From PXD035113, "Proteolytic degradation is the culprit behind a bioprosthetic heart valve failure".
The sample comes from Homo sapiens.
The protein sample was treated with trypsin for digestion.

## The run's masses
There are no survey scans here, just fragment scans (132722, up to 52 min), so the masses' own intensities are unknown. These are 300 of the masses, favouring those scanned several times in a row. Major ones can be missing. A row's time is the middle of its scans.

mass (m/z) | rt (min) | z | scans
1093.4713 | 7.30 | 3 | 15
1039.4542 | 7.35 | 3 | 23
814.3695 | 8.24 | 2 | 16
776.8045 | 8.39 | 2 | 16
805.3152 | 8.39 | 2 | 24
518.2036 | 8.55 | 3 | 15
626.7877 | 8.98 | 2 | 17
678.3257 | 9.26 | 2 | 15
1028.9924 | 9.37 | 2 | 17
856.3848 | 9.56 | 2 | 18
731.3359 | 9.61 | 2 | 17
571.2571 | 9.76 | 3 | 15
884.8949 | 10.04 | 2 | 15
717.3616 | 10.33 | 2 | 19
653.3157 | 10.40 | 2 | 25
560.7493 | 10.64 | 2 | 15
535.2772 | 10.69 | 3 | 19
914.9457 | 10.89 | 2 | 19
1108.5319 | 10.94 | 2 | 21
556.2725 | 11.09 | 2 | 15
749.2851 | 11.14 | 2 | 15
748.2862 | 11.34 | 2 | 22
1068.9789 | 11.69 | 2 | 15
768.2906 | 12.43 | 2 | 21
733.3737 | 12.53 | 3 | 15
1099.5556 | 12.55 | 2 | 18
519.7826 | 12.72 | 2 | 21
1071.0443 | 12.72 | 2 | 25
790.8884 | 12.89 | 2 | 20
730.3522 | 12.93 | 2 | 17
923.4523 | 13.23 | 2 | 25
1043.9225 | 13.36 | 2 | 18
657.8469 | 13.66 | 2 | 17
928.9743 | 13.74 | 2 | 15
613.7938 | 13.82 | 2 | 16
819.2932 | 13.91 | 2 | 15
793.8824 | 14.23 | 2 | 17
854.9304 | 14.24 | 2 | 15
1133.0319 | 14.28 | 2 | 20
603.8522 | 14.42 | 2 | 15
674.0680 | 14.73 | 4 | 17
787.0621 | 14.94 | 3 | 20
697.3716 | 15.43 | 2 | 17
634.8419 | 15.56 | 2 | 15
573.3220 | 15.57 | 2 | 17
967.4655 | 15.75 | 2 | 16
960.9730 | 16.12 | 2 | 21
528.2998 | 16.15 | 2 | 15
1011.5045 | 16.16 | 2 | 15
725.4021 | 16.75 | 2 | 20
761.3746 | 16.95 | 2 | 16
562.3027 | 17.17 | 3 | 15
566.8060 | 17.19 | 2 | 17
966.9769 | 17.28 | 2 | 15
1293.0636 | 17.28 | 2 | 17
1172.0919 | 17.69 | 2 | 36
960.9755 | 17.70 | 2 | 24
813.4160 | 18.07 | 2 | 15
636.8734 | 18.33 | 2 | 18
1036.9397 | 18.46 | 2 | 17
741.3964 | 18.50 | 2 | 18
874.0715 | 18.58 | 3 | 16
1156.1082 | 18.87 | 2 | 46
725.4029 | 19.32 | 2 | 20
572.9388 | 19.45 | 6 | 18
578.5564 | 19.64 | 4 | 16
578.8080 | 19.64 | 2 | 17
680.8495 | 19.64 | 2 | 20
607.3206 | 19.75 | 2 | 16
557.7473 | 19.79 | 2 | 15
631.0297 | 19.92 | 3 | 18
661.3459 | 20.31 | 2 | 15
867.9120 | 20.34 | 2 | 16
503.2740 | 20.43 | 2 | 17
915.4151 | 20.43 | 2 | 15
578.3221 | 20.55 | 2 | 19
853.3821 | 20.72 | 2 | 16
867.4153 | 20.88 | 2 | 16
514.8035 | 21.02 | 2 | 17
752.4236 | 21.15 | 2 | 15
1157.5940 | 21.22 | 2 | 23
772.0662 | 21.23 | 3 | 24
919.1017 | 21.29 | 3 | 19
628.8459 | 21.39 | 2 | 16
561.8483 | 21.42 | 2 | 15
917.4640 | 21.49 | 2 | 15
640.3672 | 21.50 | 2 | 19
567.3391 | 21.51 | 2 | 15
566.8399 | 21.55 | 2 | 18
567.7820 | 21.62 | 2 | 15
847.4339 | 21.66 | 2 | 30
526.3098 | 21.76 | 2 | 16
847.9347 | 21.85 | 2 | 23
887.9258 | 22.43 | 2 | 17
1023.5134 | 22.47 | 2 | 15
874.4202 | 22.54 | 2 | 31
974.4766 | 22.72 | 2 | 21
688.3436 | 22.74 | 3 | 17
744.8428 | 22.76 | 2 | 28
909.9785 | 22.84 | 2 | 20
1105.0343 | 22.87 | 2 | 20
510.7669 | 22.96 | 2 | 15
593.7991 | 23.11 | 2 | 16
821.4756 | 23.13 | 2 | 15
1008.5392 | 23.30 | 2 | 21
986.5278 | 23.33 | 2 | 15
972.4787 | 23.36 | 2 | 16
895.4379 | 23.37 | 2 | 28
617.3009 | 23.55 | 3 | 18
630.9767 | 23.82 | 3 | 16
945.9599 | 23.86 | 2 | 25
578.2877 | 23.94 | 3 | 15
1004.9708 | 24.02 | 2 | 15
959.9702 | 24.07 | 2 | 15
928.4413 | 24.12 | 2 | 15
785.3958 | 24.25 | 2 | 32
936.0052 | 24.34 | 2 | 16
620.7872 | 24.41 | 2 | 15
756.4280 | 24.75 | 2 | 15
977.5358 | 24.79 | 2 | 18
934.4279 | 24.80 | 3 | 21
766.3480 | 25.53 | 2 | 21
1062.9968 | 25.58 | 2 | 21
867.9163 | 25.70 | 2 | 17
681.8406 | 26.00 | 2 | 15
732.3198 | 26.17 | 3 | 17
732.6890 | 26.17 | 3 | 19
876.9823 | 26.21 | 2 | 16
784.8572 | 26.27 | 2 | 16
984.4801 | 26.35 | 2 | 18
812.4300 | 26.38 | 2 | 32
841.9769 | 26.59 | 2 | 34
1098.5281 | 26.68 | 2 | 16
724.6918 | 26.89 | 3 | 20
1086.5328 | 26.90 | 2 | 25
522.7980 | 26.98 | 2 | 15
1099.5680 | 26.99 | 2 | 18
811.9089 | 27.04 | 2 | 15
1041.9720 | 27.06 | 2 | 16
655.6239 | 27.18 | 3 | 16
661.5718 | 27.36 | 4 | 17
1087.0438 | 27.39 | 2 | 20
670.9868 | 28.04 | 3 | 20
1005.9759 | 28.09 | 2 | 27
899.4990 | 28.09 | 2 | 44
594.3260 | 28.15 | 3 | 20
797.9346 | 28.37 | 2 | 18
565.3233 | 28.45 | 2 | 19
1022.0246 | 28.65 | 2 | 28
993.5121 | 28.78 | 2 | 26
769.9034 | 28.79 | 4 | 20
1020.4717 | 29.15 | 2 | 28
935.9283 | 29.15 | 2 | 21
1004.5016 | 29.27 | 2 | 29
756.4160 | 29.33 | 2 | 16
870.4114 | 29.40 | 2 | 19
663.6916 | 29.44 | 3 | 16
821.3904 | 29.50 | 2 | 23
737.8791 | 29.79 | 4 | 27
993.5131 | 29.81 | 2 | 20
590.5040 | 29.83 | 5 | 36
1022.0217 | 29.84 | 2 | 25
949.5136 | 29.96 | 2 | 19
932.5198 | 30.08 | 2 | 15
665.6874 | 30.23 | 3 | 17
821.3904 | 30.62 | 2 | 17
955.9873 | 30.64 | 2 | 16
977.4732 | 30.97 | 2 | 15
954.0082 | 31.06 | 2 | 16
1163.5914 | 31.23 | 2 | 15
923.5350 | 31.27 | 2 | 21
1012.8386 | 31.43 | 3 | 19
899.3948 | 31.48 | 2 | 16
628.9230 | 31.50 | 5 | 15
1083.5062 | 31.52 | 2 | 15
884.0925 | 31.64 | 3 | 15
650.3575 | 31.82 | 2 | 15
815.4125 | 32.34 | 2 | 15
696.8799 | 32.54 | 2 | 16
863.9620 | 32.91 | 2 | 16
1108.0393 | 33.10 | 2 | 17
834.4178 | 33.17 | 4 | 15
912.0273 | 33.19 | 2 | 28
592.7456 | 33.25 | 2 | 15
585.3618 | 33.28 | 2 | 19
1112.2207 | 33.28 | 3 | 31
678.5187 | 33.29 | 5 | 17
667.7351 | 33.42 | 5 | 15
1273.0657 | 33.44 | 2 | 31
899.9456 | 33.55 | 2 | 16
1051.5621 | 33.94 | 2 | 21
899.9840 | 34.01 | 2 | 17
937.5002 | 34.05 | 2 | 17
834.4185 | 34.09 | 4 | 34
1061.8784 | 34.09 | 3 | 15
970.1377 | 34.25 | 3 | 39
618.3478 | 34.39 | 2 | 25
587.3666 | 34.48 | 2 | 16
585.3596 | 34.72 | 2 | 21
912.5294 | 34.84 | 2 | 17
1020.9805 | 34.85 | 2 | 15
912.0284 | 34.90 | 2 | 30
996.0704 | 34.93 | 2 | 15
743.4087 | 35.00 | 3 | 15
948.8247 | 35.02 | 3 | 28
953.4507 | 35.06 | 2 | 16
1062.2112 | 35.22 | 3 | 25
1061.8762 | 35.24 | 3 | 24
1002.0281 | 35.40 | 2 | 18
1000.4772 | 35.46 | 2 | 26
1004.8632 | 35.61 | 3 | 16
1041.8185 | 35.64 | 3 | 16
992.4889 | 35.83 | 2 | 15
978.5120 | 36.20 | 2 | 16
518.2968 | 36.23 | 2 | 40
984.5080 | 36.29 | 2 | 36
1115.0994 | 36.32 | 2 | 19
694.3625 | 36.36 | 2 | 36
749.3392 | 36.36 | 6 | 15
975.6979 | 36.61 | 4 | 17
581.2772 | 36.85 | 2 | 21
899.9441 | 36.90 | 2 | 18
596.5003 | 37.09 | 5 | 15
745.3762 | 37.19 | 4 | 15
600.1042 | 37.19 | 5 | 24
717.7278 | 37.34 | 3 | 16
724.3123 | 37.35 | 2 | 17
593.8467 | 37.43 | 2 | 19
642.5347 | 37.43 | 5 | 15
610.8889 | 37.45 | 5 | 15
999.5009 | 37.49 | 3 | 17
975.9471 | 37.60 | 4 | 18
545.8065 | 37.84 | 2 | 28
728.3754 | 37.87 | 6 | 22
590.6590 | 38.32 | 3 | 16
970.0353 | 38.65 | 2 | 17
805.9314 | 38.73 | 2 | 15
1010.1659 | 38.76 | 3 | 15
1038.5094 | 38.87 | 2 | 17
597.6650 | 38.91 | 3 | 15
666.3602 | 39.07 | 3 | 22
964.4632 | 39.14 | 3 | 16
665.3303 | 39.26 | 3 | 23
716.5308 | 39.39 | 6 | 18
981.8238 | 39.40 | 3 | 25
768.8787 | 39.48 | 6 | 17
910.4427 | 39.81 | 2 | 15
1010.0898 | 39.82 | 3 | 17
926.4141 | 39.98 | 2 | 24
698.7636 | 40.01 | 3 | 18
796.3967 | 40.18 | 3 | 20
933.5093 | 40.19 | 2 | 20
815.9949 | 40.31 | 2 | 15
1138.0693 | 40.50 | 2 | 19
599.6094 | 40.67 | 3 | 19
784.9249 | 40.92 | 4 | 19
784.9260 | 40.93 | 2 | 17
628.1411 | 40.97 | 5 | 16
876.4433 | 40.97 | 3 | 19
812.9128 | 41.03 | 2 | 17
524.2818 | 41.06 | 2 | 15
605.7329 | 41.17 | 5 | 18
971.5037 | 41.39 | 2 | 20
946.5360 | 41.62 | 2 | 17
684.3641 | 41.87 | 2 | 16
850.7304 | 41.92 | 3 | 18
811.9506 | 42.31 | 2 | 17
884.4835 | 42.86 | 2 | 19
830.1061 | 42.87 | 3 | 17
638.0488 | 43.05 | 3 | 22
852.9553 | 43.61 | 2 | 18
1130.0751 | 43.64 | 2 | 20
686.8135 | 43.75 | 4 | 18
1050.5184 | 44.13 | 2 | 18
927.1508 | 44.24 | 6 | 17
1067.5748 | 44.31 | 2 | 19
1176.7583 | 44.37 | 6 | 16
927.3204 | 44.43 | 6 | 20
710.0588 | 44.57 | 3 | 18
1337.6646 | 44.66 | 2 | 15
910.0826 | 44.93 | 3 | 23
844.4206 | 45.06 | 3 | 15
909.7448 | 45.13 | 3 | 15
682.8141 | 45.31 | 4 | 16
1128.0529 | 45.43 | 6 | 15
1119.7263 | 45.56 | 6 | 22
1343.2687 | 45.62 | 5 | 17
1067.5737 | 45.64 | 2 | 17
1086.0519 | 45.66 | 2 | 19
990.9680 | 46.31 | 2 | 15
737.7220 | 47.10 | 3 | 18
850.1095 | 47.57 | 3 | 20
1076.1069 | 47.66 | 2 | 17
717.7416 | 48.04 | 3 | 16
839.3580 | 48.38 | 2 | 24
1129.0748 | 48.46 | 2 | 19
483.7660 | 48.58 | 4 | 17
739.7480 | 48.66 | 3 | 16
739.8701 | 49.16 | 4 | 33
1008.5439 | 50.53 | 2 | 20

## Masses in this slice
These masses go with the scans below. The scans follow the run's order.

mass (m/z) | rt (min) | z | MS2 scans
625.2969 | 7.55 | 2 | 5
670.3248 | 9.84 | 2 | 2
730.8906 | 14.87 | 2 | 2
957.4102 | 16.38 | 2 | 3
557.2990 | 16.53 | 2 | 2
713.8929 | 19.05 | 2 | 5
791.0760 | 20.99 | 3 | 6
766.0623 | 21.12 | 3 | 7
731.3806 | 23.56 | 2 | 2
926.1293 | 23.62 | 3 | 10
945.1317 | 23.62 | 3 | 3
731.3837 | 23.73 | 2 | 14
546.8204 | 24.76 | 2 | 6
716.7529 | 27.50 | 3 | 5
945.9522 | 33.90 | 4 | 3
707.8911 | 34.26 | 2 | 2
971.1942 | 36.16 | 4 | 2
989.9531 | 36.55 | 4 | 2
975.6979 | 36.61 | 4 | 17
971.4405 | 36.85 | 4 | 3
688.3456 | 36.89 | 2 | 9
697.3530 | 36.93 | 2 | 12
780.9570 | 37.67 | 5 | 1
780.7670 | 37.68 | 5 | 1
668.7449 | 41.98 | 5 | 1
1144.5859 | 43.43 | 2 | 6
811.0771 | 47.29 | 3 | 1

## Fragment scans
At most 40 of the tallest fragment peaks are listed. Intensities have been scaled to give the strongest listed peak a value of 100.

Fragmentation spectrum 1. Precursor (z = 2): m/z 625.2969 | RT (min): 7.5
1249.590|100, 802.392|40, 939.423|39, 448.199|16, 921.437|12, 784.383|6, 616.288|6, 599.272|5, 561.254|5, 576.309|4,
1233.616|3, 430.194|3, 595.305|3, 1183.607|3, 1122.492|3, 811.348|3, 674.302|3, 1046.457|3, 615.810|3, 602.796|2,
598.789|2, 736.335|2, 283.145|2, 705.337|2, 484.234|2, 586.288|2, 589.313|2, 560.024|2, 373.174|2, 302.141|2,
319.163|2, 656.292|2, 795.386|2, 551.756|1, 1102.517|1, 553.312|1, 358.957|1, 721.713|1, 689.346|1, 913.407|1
Peak assignments:
a2 283.145
y3 319.163
internal-KED 373.174
b3-H2O 430.194
b3 448.199
y9++ 551.756
y5 576.309
internal-PEKED 599.272
p-H2O++ 616.288
b5-H2O 656.292
b5 674.302
y6 705.337
b6-H2O 784.383
b6 802.392
b7-H2O 913.407
y8-H2O 921.437
b8 1046.457
y9 1102.517
p 1249.590
Interpretation: FYHPEKEDGK
Chance of being right: 0.99
Competing matches: none in contention

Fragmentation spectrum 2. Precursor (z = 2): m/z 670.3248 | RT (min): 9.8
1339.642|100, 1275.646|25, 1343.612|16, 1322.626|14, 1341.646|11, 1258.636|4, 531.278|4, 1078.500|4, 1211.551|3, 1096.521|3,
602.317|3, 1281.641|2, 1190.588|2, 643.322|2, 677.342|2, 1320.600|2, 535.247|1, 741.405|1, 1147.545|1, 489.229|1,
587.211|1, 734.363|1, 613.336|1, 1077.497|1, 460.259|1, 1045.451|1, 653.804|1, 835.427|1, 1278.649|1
Peak assignments:
b5 535.247
y5 677.342
y6-CH4SO 741.405
y9-H2O 1078.500
y9 1096.521
y10-CH4SO 1147.545
y10 1211.551
p 1339.642
Interpretation: KDSGFQM[Oxidation]NQLR
Chance of being right: 0.90
Competing matches: none in contention

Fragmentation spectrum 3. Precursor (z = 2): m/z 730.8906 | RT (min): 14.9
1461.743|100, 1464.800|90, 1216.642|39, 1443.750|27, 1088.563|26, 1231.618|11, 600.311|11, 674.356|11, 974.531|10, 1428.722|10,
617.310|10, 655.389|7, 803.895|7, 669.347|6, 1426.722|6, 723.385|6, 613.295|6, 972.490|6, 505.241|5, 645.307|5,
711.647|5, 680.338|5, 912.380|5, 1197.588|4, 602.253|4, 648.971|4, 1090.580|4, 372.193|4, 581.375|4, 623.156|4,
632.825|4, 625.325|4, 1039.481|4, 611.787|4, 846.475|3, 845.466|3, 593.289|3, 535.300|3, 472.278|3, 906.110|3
Peak assignments:
internal-KNE 372.193
y4-NH3 472.278
y10-NH3++ 600.311
y11++ 674.356
y7 845.466
y7 iso1 846.475
b8 972.490
y8 974.531
y9 1088.563
y10 1216.642
Interpretation: IMKNEIQDLQTK
Chance of being right: 0.99
Competing matches: none in contention

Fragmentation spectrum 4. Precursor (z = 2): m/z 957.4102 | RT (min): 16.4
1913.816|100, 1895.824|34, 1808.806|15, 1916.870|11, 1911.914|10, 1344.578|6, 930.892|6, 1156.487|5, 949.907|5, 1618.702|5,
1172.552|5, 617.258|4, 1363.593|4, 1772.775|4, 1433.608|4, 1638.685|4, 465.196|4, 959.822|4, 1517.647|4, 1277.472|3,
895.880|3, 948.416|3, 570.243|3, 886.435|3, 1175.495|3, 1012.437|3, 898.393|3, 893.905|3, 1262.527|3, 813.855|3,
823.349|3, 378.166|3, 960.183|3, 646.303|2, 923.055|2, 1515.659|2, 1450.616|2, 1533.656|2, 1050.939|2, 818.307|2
Peak assignments:
internal-TFE 378.166
y4-H2O 465.196
y5 570.243
b16-H2O++ 895.880
y8 898.393
p-H2O++ 948.416
y9 1012.437
b10 1172.552
y10 1175.495
y11 1262.527
b12 1344.578
y12 1363.593
y13-NH3 1433.608
y13 1450.616
b14-NH3 1515.659
y15 1638.685
b16 1808.806
p 1913.816
Interpretation: QFTSSTSYNRGDSTFES
Chance of being right: 0.99
Competing matches: none in contention

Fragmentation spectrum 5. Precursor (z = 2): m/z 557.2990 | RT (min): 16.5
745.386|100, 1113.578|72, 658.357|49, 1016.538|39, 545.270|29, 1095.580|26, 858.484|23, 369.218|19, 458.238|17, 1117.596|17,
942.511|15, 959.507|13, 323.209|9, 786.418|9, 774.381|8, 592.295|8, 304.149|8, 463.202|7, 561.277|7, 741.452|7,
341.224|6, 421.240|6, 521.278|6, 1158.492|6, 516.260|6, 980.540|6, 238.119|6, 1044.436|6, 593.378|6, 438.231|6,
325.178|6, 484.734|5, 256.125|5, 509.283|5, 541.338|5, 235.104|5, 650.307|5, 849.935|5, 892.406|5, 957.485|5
Peak assignments:
b3-H2O 238.119
b3 256.125
b4 369.218
b5-H2O 438.231
y4 458.238
y5 545.270
y6 658.357
y7 745.386
y8 858.484
y9 959.507
y10 1016.538
Interpretation: PGTLSLSPGER
Chance of being right: 0.99
Competing matches: none in contention

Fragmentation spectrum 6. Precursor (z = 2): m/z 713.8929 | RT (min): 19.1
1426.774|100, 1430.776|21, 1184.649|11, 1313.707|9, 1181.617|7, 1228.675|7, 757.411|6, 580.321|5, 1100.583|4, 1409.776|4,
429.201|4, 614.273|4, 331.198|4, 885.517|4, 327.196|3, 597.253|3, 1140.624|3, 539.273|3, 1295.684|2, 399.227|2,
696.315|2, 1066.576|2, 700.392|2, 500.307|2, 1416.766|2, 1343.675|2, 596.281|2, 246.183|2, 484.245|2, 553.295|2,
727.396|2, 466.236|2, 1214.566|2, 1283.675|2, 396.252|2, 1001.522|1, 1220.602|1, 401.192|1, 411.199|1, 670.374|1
Peak assignments:
y2 246.183
b4 429.201
b6 670.374
y6 700.392
b7 727.396
y7 757.411
y8 885.517
b10 1066.576
b11 1181.617
y11 1184.649
y12-H2O 1295.684
y12 1313.707
Interpretation: LEGELKGPELDVK
Chance of being right: 0.99
Competing matches: none in contention

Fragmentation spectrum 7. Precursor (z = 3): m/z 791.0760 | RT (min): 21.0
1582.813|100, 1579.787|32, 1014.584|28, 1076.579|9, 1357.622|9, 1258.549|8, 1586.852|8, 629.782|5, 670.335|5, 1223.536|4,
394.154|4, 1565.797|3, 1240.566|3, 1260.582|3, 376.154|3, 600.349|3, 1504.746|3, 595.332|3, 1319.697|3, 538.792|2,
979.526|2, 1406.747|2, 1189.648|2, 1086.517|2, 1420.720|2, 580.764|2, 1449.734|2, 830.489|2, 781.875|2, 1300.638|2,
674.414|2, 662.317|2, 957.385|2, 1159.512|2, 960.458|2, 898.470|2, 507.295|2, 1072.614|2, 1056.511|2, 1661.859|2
Peak assignments:
b12++ 629.782
y6 674.414
y8 830.489
y10 1014.584
b10 1056.511
b12-H2O 1240.566
b12 1258.549
b13 1357.622
Interpretation: [Carbamidomethyl]-VTTVASHTSDSDVPSGVTEVVVK
Chance of being right: 0.15
Competing matches: VTTVASH[Carbamidomethyl]TSDSDVPSGVTEVVVK [0.15]; VTTVASHTSDSD[Carbamidomethyl]VPSGVTEVVVK [0.05]; VTTVASHTSD[Carbamidomethyl]SDVPSGVTEVVVK [0.05]; something else [0.60]
Too few site-determining ions to place the modification firmly.

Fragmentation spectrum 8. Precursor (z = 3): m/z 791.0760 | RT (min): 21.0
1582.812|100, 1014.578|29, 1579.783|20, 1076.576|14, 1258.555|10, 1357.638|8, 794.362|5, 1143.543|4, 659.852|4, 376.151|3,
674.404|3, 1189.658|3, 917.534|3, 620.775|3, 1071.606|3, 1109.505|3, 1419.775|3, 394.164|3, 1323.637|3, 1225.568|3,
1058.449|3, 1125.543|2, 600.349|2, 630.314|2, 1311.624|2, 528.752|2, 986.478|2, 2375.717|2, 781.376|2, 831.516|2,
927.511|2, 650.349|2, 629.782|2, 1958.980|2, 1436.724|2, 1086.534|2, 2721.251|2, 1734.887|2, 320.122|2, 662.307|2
Peak assignments:
b10++ 528.752
b12-H2O++ 620.775
b12++ 629.782
y6 674.404
y9 917.534
y10 1014.578
b11 1143.543
b12 1258.555
b13 1357.638
Interpretation: [Carbamidomethyl]-VTTVASHTSDSDVPSGVTEVVVK
Chance of being right: 0.20
Competing matches: VTTVASH[Carbamidomethyl]TSDSDVPSGVTEVVVK [0.15]; VTTVASHTSD[Carbamidomethyl]SDVPSGVTEVVVK [0.05]; something else [0.60]
Too few site-determining ions to place the modification firmly.

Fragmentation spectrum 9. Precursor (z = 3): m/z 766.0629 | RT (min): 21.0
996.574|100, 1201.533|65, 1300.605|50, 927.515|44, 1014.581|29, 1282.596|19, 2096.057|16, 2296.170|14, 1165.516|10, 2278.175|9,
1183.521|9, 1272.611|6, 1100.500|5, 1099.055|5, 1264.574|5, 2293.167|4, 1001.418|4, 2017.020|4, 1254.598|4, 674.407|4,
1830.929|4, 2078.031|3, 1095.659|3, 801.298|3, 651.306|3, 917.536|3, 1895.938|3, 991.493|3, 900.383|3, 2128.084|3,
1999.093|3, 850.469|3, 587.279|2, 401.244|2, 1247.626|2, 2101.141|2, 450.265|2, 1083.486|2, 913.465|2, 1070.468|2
Peak assignments: nothing assigned
Interpretation: unassigned

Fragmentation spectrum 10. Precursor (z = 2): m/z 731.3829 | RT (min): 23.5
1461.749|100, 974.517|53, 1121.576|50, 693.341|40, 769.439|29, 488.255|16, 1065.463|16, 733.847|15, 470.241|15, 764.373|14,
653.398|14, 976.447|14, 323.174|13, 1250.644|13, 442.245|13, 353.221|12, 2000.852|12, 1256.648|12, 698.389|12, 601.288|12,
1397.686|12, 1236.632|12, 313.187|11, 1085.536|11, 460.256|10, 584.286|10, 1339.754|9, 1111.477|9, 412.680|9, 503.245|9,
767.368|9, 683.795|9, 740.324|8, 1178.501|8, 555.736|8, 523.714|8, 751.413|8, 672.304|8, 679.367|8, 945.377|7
Peak assignments:
b4-H2O 323.174
a5 460.256
b5-H2O 470.241
b5 488.255
y7 693.341
b7 698.389
b8-H2O 751.413
y8 764.373
b8 769.439
y10 974.517
y11 1121.576
Interpretation: GPSVFPLAPSSKSTS
Chance of being right: 0.90
Competing matches: none in contention

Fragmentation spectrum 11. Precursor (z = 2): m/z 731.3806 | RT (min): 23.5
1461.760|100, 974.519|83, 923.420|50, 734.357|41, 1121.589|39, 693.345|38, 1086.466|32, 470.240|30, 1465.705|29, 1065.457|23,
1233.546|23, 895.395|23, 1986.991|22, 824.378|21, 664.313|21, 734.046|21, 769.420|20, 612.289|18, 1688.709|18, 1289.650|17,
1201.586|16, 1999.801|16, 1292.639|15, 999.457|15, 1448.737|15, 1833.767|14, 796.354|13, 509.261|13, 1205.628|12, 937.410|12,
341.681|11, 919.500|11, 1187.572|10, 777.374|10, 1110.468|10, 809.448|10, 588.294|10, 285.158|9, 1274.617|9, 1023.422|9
Same precursor as scan 10 and at about the same time. Recurring here: scan 10's y7, y10 and y11.
Peak assignments:
b5-H2O 470.240
y5 509.261
y7 693.345
y10 974.519
y11 1121.589
p 1461.760
Interpretation: GPSVFPLAPSSKSTS
Chance of being right: 0.90
Competing matches: none in contention

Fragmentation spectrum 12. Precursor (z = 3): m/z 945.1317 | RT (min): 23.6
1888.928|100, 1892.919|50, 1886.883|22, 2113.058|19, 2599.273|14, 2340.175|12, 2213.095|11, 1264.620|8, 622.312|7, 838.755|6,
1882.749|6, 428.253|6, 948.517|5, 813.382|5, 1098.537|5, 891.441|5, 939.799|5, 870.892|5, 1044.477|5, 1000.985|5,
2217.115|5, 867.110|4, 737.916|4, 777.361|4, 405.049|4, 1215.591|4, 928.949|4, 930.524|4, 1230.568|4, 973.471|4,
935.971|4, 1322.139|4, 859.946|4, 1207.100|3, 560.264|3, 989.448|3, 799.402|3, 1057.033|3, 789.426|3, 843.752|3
Peak assignments:
internal-SQVL 428.253
y9 1044.477
y18++ 1057.033
y22++ 1264.620
y16 1886.883
y18 2113.058
y20 2340.175
y23 2599.273
Interpretation: YAATSQVLLPSK[Carbamidomethyl]DVMQGTDEHVVC[Carbamidomethyl]K
Chance of being right: 0.10
Competing matches: YAATSQVLLPSKDVM[Carbamidomethyl]QGTDEHVVC[Carbamidomethyl]K [0.10]; YAATSQVLLPSKD[Carbamidomethyl]VMQGTDEHVVC[Carbamidomethyl]K [0.05]; something else [0.75]
Too few site-determining ions to place the modification firmly.

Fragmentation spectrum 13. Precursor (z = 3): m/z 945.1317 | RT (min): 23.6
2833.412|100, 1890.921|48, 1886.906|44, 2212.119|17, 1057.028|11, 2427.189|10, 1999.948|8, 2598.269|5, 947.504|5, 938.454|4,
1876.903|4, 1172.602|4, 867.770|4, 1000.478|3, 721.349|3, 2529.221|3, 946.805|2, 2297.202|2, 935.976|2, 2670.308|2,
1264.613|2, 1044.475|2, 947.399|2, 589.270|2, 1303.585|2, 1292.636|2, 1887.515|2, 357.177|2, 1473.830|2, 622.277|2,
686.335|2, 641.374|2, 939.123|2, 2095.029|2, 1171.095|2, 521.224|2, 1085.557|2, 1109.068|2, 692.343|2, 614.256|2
Peak assignments:
b6 622.277
b7 721.349
p-H2O+++ 939.123
b9 947.504
y17++ 1000.478
y9 1044.475
y18++ 1057.028
y22++ 1264.613
y11 1303.585
y16 1886.906
y17 1999.948
y18-H2O 2095.029
y19 2212.119
y21 2427.189
y24 2670.308
Interpretation: YAATSQVLLPSK[Carbamidomethyl]DVMQGTDEHVVC[Carbamidomethyl]K
Chance of being right: 0.20
Competing matches: YAATSQVLLPSKD[Carbamidomethyl]VMQGTDEHVVC[Carbamidomethyl]K [0.10]; something else [0.70]
Too few site-determining ions to place the modification firmly.

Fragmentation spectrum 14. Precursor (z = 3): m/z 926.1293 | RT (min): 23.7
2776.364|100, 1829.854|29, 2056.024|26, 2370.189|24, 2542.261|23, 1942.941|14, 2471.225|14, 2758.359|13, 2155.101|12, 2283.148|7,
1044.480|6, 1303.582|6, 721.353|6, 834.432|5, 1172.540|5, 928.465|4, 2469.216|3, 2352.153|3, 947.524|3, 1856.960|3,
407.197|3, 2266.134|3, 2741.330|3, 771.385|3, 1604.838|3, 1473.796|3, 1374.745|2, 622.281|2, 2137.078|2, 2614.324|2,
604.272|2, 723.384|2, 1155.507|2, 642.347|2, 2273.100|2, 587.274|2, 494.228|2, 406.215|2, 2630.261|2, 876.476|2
Peak assignments:
y3 406.215
b4 407.197
b5 494.228
b6-H2O 604.272
b6 622.281
y5 642.347
b7 721.353
y6 771.385
b8 834.432
b9 947.524
y9 1044.480
y10-NH3 1155.507
y10 1172.540
y11 1303.582
b13 1374.745
b14 1473.796
b15 1604.838
y16 1829.854
y17 1942.941
y18 2056.024
y19-H2O 2137.078
y19 2155.101
y20-NH3 2266.134
y20 2283.148
y21-H2O 2352.153
y21 2370.189
y22 2471.225
y23 2542.261
b24 2630.261
p 2776.364
Interpretation: YAATSQVLLPSKDVMQGTDEHVVC[Carbamidomethyl]K
Chance of being right: 0.99
Competing matches: none in contention

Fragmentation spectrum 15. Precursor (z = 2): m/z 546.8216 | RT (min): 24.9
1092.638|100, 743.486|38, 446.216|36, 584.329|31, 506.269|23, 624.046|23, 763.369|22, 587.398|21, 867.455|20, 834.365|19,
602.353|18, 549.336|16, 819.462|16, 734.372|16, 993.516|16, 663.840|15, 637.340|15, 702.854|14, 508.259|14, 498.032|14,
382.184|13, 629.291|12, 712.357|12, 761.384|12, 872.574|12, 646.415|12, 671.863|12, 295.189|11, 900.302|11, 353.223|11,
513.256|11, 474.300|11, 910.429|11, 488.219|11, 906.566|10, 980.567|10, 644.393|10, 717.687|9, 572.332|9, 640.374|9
Peak assignments:
y4 474.300
b5 506.269
y5 587.398
y7 743.486
b8 819.462
y8 906.566
Interpretation: VSYVGLVTVR
Chance of being right: 0.90
Competing matches: none in contention

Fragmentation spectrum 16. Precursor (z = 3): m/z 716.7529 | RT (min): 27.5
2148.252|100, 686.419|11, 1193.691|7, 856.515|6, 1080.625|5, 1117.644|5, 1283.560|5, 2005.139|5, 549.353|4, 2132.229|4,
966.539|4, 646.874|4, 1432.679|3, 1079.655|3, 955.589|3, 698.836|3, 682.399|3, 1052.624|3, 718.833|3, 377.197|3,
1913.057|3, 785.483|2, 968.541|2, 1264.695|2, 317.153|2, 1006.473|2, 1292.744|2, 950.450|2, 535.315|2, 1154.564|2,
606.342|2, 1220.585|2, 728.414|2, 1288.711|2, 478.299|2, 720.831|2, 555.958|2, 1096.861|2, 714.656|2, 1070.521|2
Peak assignments:
y8++ 478.299
y9++ 535.315
y4 549.353
b13++ 646.874
b14++ 682.399
y5 686.419
y6 785.483
y7 856.515
y8 955.589
b10 966.539
y18++ 968.541
y9-NH3 1052.624
b12 1193.691
b13 1292.744
p 2148.252
Interpretation: VLDAVRGSPAINVAVHVFRK
Chance of being right: 0.90
Competing matches: none in contention

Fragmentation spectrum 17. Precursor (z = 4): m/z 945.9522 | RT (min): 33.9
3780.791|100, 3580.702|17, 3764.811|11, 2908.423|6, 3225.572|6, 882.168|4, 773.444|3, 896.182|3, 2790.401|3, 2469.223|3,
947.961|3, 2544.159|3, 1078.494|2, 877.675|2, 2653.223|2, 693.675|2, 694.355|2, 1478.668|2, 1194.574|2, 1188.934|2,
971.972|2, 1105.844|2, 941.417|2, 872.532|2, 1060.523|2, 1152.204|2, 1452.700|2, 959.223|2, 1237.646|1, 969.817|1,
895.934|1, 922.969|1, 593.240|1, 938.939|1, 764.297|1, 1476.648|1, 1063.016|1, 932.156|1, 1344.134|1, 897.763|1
Peak assignments:
y18+++ 693.675
y7 773.444
y8 872.532
y33++++ 895.934
y33++++ iso1 896.182
y26+++ 969.817
y11 1237.646
b15 1476.648
b24 2544.159
y29 3225.572
y33 3580.702
p 3780.791
Interpretation: SLGPNSC[Carbamidomethyl]SAN[Deamidated]GPGLYLIHGPNLYC[Carbamidomethyl]YSDVEKLNAAK
Chance of being right: 0.30
Competing matches: SLGPNSC[Carbamidomethyl]SANGPGLYLIHGPN[Deamidated]LYC[Carbamidomethyl]YSDVEKLNAAK [0.20]; SLGPN[Deamidated]SC[Carbamidomethyl]SANGPGLYLIHGPNLYC[Carbamidomethyl]YSDVEKLNAAK [0.05]; something else [0.45]
Too few site-determining ions to place the modification firmly.

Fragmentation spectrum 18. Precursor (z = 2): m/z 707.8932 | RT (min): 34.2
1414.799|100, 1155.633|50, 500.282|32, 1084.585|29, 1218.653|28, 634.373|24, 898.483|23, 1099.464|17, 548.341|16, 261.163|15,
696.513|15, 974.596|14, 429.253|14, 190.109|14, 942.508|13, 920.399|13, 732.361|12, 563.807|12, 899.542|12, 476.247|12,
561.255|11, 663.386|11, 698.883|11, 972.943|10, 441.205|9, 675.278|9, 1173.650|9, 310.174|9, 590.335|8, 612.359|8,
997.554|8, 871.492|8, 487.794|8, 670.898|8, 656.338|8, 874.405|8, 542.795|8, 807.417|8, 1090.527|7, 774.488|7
Peak assignments:
y8-H2O++ 429.253
b4 441.205
y9++ 487.794
y6 634.373
p-H2O++ 698.883
y9 974.596
y11 1218.653
Interpretation: PVDEVQISILSSK
Chance of being right: 0.30
Competing matches: something else [0.70]

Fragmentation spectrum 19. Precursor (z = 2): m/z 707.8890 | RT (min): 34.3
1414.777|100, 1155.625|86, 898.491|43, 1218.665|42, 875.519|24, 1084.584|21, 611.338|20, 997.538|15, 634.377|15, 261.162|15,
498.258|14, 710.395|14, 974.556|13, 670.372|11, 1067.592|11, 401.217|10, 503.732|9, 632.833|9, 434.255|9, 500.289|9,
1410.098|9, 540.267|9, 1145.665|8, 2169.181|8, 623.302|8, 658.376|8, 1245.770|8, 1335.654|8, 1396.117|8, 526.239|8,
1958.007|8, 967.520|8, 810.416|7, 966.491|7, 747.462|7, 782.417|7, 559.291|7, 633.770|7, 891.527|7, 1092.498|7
Peak assignments:
b5 540.267
y6 634.377
y7 747.462
y8 875.519
y11 1218.665
p 1414.777
Interpretation: PVDEVQISILSSK
Chance of being right: 0.85
Competing matches: something else [0.15]

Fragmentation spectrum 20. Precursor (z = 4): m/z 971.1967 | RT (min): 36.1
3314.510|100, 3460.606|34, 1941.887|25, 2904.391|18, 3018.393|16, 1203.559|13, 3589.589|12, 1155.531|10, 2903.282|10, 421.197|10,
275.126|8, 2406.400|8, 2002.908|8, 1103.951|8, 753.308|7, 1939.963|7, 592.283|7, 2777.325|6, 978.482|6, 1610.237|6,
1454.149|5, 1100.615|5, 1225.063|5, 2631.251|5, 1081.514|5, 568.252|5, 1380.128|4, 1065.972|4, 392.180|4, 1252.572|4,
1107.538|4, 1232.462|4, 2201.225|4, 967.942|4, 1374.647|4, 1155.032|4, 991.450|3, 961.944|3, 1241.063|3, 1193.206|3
Peak assignments:
b3 421.197
b4 568.252
y5 592.283
y8 978.482
y32+++ 1203.559
y17-NH3 1941.887
y30 3314.510
Interpretation: LC[Carbamidomethyl]FFPFVENGHSESSGQTHLEGDTVQIIC[Carbamidomethyl]NT[Dehydrated]GYR
Chance of being right: 0.10
Competing matches: LC[Carbamidomethyl]FFPFVENGHSESS[Dehydrated]GQTHLEGDTVQIIC[Carbamidomethyl]NTGYR [0.05]; LC[Carbamidomethyl]FFPFVENGHS[Dehydrated]ESSGQTHLEGDTVQIIC[Carbamidomethyl]NTGYR [0.05]; LC[Carbamidomethyl]FFPFVENGHSES[Dehydrated]SGQTHLEGDTVQIIC[Carbamidomethyl]NTGYR [0.05]; something else [0.75]
Too few site-determining ions to place the modification firmly.

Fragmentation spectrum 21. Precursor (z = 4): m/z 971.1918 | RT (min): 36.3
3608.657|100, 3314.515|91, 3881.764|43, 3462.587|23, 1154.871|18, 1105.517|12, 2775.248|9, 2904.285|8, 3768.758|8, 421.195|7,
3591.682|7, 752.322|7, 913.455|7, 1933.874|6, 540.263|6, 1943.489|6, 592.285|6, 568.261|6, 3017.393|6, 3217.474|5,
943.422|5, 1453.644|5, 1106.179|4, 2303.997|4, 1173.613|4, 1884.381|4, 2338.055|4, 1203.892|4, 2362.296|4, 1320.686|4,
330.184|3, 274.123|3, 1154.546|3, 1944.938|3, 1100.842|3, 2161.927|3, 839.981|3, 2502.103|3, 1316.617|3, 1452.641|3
Peak assignments:
b2 274.123
b3 421.195
a4 540.263
b4 568.261
y5 592.285
y6 752.322
y30+++ 1105.517
b9 1154.546
b26++ 1452.641
b19 2161.927
b26 2904.285
b27 3017.393
y29 3217.474
y30 3314.515
y32-NH3 3591.682
y32 3608.657
p 3881.764
Interpretation: LC[Carbamidomethyl]FFPFVENGHSESSGQTHLEGDTVQIIC[Carbamidomethyl]NT[Dehydrated]GYR
Chance of being right: 0.35
Competing matches: something else [0.65]

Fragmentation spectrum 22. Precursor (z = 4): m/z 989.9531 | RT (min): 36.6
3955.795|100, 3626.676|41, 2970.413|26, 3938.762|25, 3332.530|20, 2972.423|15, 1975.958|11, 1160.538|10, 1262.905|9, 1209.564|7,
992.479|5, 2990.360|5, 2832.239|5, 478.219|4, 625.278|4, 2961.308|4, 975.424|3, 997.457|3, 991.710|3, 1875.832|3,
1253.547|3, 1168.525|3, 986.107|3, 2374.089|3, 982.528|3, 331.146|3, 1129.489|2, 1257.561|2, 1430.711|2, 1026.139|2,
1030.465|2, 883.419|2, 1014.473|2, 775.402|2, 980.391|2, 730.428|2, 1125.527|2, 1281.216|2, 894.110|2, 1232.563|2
Peak assignments:
b2 331.146
b3 478.219
b4 625.278
y7 883.419
y31+++ 1160.538
y32+++ 1209.564
y33+++ 1262.905
b26 2961.308
y30 3332.530
y32 3626.676
Interpretation: [Carbamidomethyl]-LC[Carbamidomethyl]FFPFVENGHSESSGQTHLEGDTVQIIC[Carbamidomethyl]NTGYR
Chance of being right: 0.40
Competing matches: something else [0.60]

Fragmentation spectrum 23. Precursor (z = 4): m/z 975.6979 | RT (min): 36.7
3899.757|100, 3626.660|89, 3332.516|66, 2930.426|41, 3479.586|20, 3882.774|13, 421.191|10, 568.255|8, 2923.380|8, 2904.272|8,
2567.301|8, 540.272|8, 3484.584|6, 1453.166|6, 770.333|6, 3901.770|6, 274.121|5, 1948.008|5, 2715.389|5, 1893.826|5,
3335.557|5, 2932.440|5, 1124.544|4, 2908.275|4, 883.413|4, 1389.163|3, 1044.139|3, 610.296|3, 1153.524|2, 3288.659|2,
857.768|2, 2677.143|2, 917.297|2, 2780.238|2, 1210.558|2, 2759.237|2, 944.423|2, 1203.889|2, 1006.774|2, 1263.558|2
Peak assignments:
b2 274.121
b3 421.191
b4 568.255
y5 610.296
y6 770.333
y7 883.413
b28+++ 1044.139
y9 1124.544
y33++ 1893.826
b24 2677.143
b25-NH3 2759.237
b26 2904.272
y30 3332.516
y31 3479.586
y32 3626.660
p 3899.757
Interpretation: LC[Carbamidomethyl]FFPFVENGHSESSGQTHLEGDTVQIIC[Carbamidomethyl]NTGYR
Chance of being right: 0.90
Competing matches: none in contention

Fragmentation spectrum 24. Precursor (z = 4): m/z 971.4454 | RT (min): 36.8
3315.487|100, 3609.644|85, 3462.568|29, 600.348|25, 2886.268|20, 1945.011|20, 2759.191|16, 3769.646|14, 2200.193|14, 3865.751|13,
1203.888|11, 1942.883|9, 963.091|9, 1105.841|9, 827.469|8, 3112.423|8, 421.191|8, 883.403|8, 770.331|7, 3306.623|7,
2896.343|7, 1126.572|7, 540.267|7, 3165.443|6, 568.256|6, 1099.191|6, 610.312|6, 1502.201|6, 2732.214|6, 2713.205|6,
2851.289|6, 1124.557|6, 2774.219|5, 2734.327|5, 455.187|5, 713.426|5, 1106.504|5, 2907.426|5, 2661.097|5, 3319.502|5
Peak assignments:
b3 421.191
a4 540.267
b4 568.256
y6 770.331
y7 883.403
b26+++ 963.091
y30+++ 1105.841
y9 1124.557
y32+++ 1203.888
b25 2759.191
y30 3315.487
y31 3462.568
y32 3609.644
y33 3769.646
Interpretation: LC[Carbamidomethyl]FFPFVEN[Ammonia-loss]GHSESSGQTHLEGDTVQIIC[Carbamidomethyl]NTGYR
Chance of being right: 0.20
Competing matches: LC[Carbamidomethyl]FFPFVENGHSESSGQ[Ammonia-loss]THLEGDTVQIIC[Carbamidomethyl]NTGYR [0.15]; something else [0.65]
Too few site-determining ions to place the modification firmly.

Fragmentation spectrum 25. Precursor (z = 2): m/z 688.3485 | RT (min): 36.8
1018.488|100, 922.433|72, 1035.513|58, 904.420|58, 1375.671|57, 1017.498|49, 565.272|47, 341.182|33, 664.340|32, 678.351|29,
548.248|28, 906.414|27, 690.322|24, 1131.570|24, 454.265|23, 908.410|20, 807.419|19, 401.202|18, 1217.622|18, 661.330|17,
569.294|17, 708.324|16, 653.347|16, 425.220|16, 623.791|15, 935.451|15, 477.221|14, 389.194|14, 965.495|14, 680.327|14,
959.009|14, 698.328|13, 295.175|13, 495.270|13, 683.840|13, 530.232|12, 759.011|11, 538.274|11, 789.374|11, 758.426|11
Peak assignments:
b4 341.182
b5 454.265
y4-NH3 548.248
y4 565.272
b6 569.294
y5-NH3 661.330
y5 678.351
b7-H2O 680.327
b7 698.328
y7-H2O 904.420
y7 922.433
y8-H2O 1017.498
y8-NH3 1018.488
y8 1035.513
y9-NH3 1131.570
y10 1217.622
Interpretation: ASS[Dehydrated]IIDELFQDR
Chance of being right: 0.65
Competing matches: ASSIID[Dehydrated]ELFQDR [0.10]; AS[Dehydrated]SIIDELFQDR [0.10]; something else [0.15]
Too few site-determining ions to place the modification firmly.

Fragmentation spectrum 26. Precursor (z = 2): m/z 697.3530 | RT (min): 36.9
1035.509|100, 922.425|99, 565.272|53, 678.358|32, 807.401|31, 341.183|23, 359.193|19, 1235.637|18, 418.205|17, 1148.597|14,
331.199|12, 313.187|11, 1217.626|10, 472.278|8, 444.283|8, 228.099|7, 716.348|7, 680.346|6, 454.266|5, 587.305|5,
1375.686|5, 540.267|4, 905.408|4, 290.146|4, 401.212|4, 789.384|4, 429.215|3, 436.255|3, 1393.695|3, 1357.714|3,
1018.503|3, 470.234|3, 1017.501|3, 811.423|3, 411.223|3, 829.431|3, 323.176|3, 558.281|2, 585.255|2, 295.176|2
Peak assignments:
b3-H2O 228.099
y2 290.146
a4 331.199
b4-H2O 341.183
b4 359.193
y3 418.205
a5 444.283
b5-H2O 454.266
b5 472.278
y4 565.272
b6 587.305
y5 678.358
b7 716.348
y6-H2O 789.384
y6 807.401
b8-H2O 811.423
b8 829.431
y7-NH3 905.408
y7 922.425
y8-H2O 1017.501
y8-H2O iso1 1018.503
y8 1035.509
y9 1148.597
y10-H2O 1217.626
y10 1235.637
p 1393.695
Interpretation: ASSIIDELFQDR
Chance of being right: 0.99
Competing matches: none in contention

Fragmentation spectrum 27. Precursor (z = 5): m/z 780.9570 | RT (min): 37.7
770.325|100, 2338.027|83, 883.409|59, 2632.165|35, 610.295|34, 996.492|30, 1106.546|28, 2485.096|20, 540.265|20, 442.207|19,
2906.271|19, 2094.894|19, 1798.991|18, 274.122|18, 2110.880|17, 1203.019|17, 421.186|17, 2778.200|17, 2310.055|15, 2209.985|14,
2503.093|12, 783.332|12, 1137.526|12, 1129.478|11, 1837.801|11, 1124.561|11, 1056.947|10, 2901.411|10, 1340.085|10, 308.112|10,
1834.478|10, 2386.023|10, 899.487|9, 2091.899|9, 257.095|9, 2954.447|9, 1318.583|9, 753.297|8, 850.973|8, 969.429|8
Against scan 23, this peptide measures about 0.99 Da heavier. Recurring here: scan 23's b2, b3, y5, y6, y7 and y9.
Peak assignments:
b2 274.122
b3 421.186
y7++ 442.207
y5 610.295
y6-NH3 753.297
y6 770.325
b13++ 783.332
y7 883.409
y8 996.492
y9-H2O 1106.546
y9 1124.561
b21++ 1203.019
Interpretation: LC[Carbamidomethyl]FFPFVEN[Deamidated]GHSESSGQTHLEGDTVQIIC[Carbamidomethyl]NTGYR
Chance of being right: 0.85
Competing matches: something else [0.15]

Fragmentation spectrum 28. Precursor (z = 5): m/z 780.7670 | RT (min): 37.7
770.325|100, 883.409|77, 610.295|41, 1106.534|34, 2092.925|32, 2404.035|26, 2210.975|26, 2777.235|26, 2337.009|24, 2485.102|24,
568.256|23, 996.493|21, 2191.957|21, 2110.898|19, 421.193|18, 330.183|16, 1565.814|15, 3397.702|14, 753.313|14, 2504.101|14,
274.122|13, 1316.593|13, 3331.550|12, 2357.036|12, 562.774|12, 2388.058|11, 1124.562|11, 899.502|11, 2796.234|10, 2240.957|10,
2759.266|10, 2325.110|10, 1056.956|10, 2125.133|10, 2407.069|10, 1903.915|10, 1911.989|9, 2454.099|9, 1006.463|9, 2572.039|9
The same neutral mass as scan 23, at another charge. Shared peaks include scan 23's b2, b3, b4, y5, y6, y7 and y9.
Peak assignments:
b2 274.122
b3 421.193
y9++ 562.774
b4 568.256
y5 610.295
y6 770.325
y7 883.409
y8 996.493
b27+++ 1006.463
y9-H2O 1106.534
y9 1124.562
Interpretation: LC[Carbamidomethyl]FFPFVENGHSESSGQTHLEGDTVQIIC[Carbamidomethyl]NTGYR
Chance of being right: 0.90
Competing matches: none in contention

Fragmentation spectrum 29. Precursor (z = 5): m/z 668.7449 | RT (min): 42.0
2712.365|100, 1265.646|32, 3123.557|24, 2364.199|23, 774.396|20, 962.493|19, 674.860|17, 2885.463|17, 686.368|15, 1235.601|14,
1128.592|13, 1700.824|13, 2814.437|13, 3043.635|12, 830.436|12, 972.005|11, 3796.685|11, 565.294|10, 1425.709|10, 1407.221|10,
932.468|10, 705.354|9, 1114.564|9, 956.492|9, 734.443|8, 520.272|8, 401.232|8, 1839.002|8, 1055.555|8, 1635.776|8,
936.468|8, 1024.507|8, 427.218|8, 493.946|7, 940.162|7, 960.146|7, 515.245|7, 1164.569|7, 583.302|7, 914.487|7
Peak assignments:
y5 686.368
y14-NH3++ 830.436
y7 914.487
y16-NH3++ 962.493
y18++ 1114.564
y9 1128.592
y10 1265.646
y23++ 1407.221
y22 2712.365
Interpretation: NIDLATPLHHTWTYQALVHDVLDFHLNR
Chance of being right: 0.90
Competing matches: none in contention

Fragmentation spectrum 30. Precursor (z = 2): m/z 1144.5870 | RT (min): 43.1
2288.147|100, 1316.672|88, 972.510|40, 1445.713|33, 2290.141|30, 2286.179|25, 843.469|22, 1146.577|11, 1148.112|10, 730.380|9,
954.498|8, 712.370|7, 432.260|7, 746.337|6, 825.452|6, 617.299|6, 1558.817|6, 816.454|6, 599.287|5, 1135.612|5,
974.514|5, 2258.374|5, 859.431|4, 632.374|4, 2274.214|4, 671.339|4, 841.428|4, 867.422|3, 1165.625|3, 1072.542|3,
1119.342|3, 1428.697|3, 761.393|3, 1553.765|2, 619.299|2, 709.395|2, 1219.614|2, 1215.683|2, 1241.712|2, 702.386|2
Peak assignments:
y3 432.260
b5-H2O 599.287
b5 617.299
y5 632.374
a6 702.386
b6-H2O 712.370
b6 730.380
b7-H2O 825.452
b7 843.469
b8-H2O 954.498
b8 972.510
y10 1219.614
y11 1316.672
y12-NH3 1428.697
y12 1445.713
y13 1558.817
Interpretation: LLC[Carbamidomethyl]ETLLEPGC[Carbamidomethyl]QLESLWVK
Chance of being right: 0.90
Competing matches: none in contention

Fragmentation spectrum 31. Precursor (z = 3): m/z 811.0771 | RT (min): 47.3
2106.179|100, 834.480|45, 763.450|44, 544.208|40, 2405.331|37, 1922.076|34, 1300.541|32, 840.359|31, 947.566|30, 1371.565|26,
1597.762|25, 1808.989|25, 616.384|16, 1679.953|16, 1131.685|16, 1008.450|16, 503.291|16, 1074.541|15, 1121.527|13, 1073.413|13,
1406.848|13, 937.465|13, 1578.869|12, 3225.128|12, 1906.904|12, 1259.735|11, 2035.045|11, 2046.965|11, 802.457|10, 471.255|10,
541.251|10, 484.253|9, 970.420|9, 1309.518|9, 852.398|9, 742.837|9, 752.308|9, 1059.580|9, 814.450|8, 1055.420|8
Peak assignments:
y4 503.291
y5 616.384
y6 763.450
y7 834.480
y8 947.566
b10 1073.413
y10 1131.685
y11 1259.735
b12 1300.541
b13 1371.565
b15 1597.762
Interpretation: TMADSSYTSEVQAILAFLSLQR
Chance of being right: 0.90
Competing matches: none in contention

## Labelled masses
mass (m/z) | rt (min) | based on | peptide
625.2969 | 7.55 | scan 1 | FYHPEKEDGK
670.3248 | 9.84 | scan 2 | KDSGFQM[Oxidation]NQLR
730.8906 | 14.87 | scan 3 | IMKNEIQDLQTK
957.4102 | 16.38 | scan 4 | QFTSSTSYNRGDSTFES
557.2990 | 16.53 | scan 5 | PGTLSLSPGER
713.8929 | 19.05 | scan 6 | LEGELKGPELDVK
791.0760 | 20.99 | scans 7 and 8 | [Carbamidomethyl]-VTTVASHTSDSDVPSGVTEVVVK (only a guess)
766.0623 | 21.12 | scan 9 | unknown
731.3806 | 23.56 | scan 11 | GPSVFPLAPSSKSTS
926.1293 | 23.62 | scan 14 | YAATSQVLLPSKDVMQGTDEHVVC[Carbamidomethyl]K
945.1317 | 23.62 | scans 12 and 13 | YAATSQVLLPSK[Carbamidomethyl]DVMQGTDEHVVC[Carbamidomethyl]K (only a guess)
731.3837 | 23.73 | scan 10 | GPSVFPLAPSSKSTS
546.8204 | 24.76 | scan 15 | VSYVGLVTVR
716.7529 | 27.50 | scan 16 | VLDAVRGSPAINVAVHVFRK
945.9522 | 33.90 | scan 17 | SLGPNSC[Carbamidomethyl]SAN[Deamidated]GPGLYLIHGPNLYC[Carbamidomethyl]YSDVEKLNAAK (only a guess)
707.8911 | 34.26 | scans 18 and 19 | PVDEVQISILSSK
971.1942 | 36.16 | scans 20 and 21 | LC[Carbamidomethyl]FFPFVENGHSESSGQTHLEGDTVQIIC[Carbamidomethyl]NT[Dehydrated]GYR (only a guess)
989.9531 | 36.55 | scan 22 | [Carbamidomethyl]-LC[Carbamidomethyl]FFPFVENGHSESSGQTHLEGDTVQIIC[Carbamidomethyl]NTGYR (only a guess)
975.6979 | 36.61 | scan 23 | LC[Carbamidomethyl]FFPFVENGHSESSGQTHLEGDTVQIIC[Carbamidomethyl]NTGYR
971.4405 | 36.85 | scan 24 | LC[Carbamidomethyl]FFPFVEN[Ammonia-loss]GHSESSGQTHLEGDTVQIIC[Carbamidomethyl]NTGYR (only a guess)
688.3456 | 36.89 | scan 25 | ASS[Dehydrated]IIDELFQDR (site uncertain)
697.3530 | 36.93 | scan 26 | ASSIIDELFQDR
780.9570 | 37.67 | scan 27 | LC[Carbamidomethyl]FFPFVEN[Deamidated]GHSESSGQTHLEGDTVQIIC[Carbamidomethyl]NTGYR
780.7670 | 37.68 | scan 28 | LC[Carbamidomethyl]FFPFVENGHSESSGQTHLEGDTVQIIC[Carbamidomethyl]NTGYR
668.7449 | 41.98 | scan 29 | NIDLATPLHHTWTYQALVHDVLDFHLNR
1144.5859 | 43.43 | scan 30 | LLC[Carbamidomethyl]ETLLEPGC[Carbamidomethyl]QLESLWVK
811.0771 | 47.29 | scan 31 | TMADSSYTSEVQAILAFLSLQR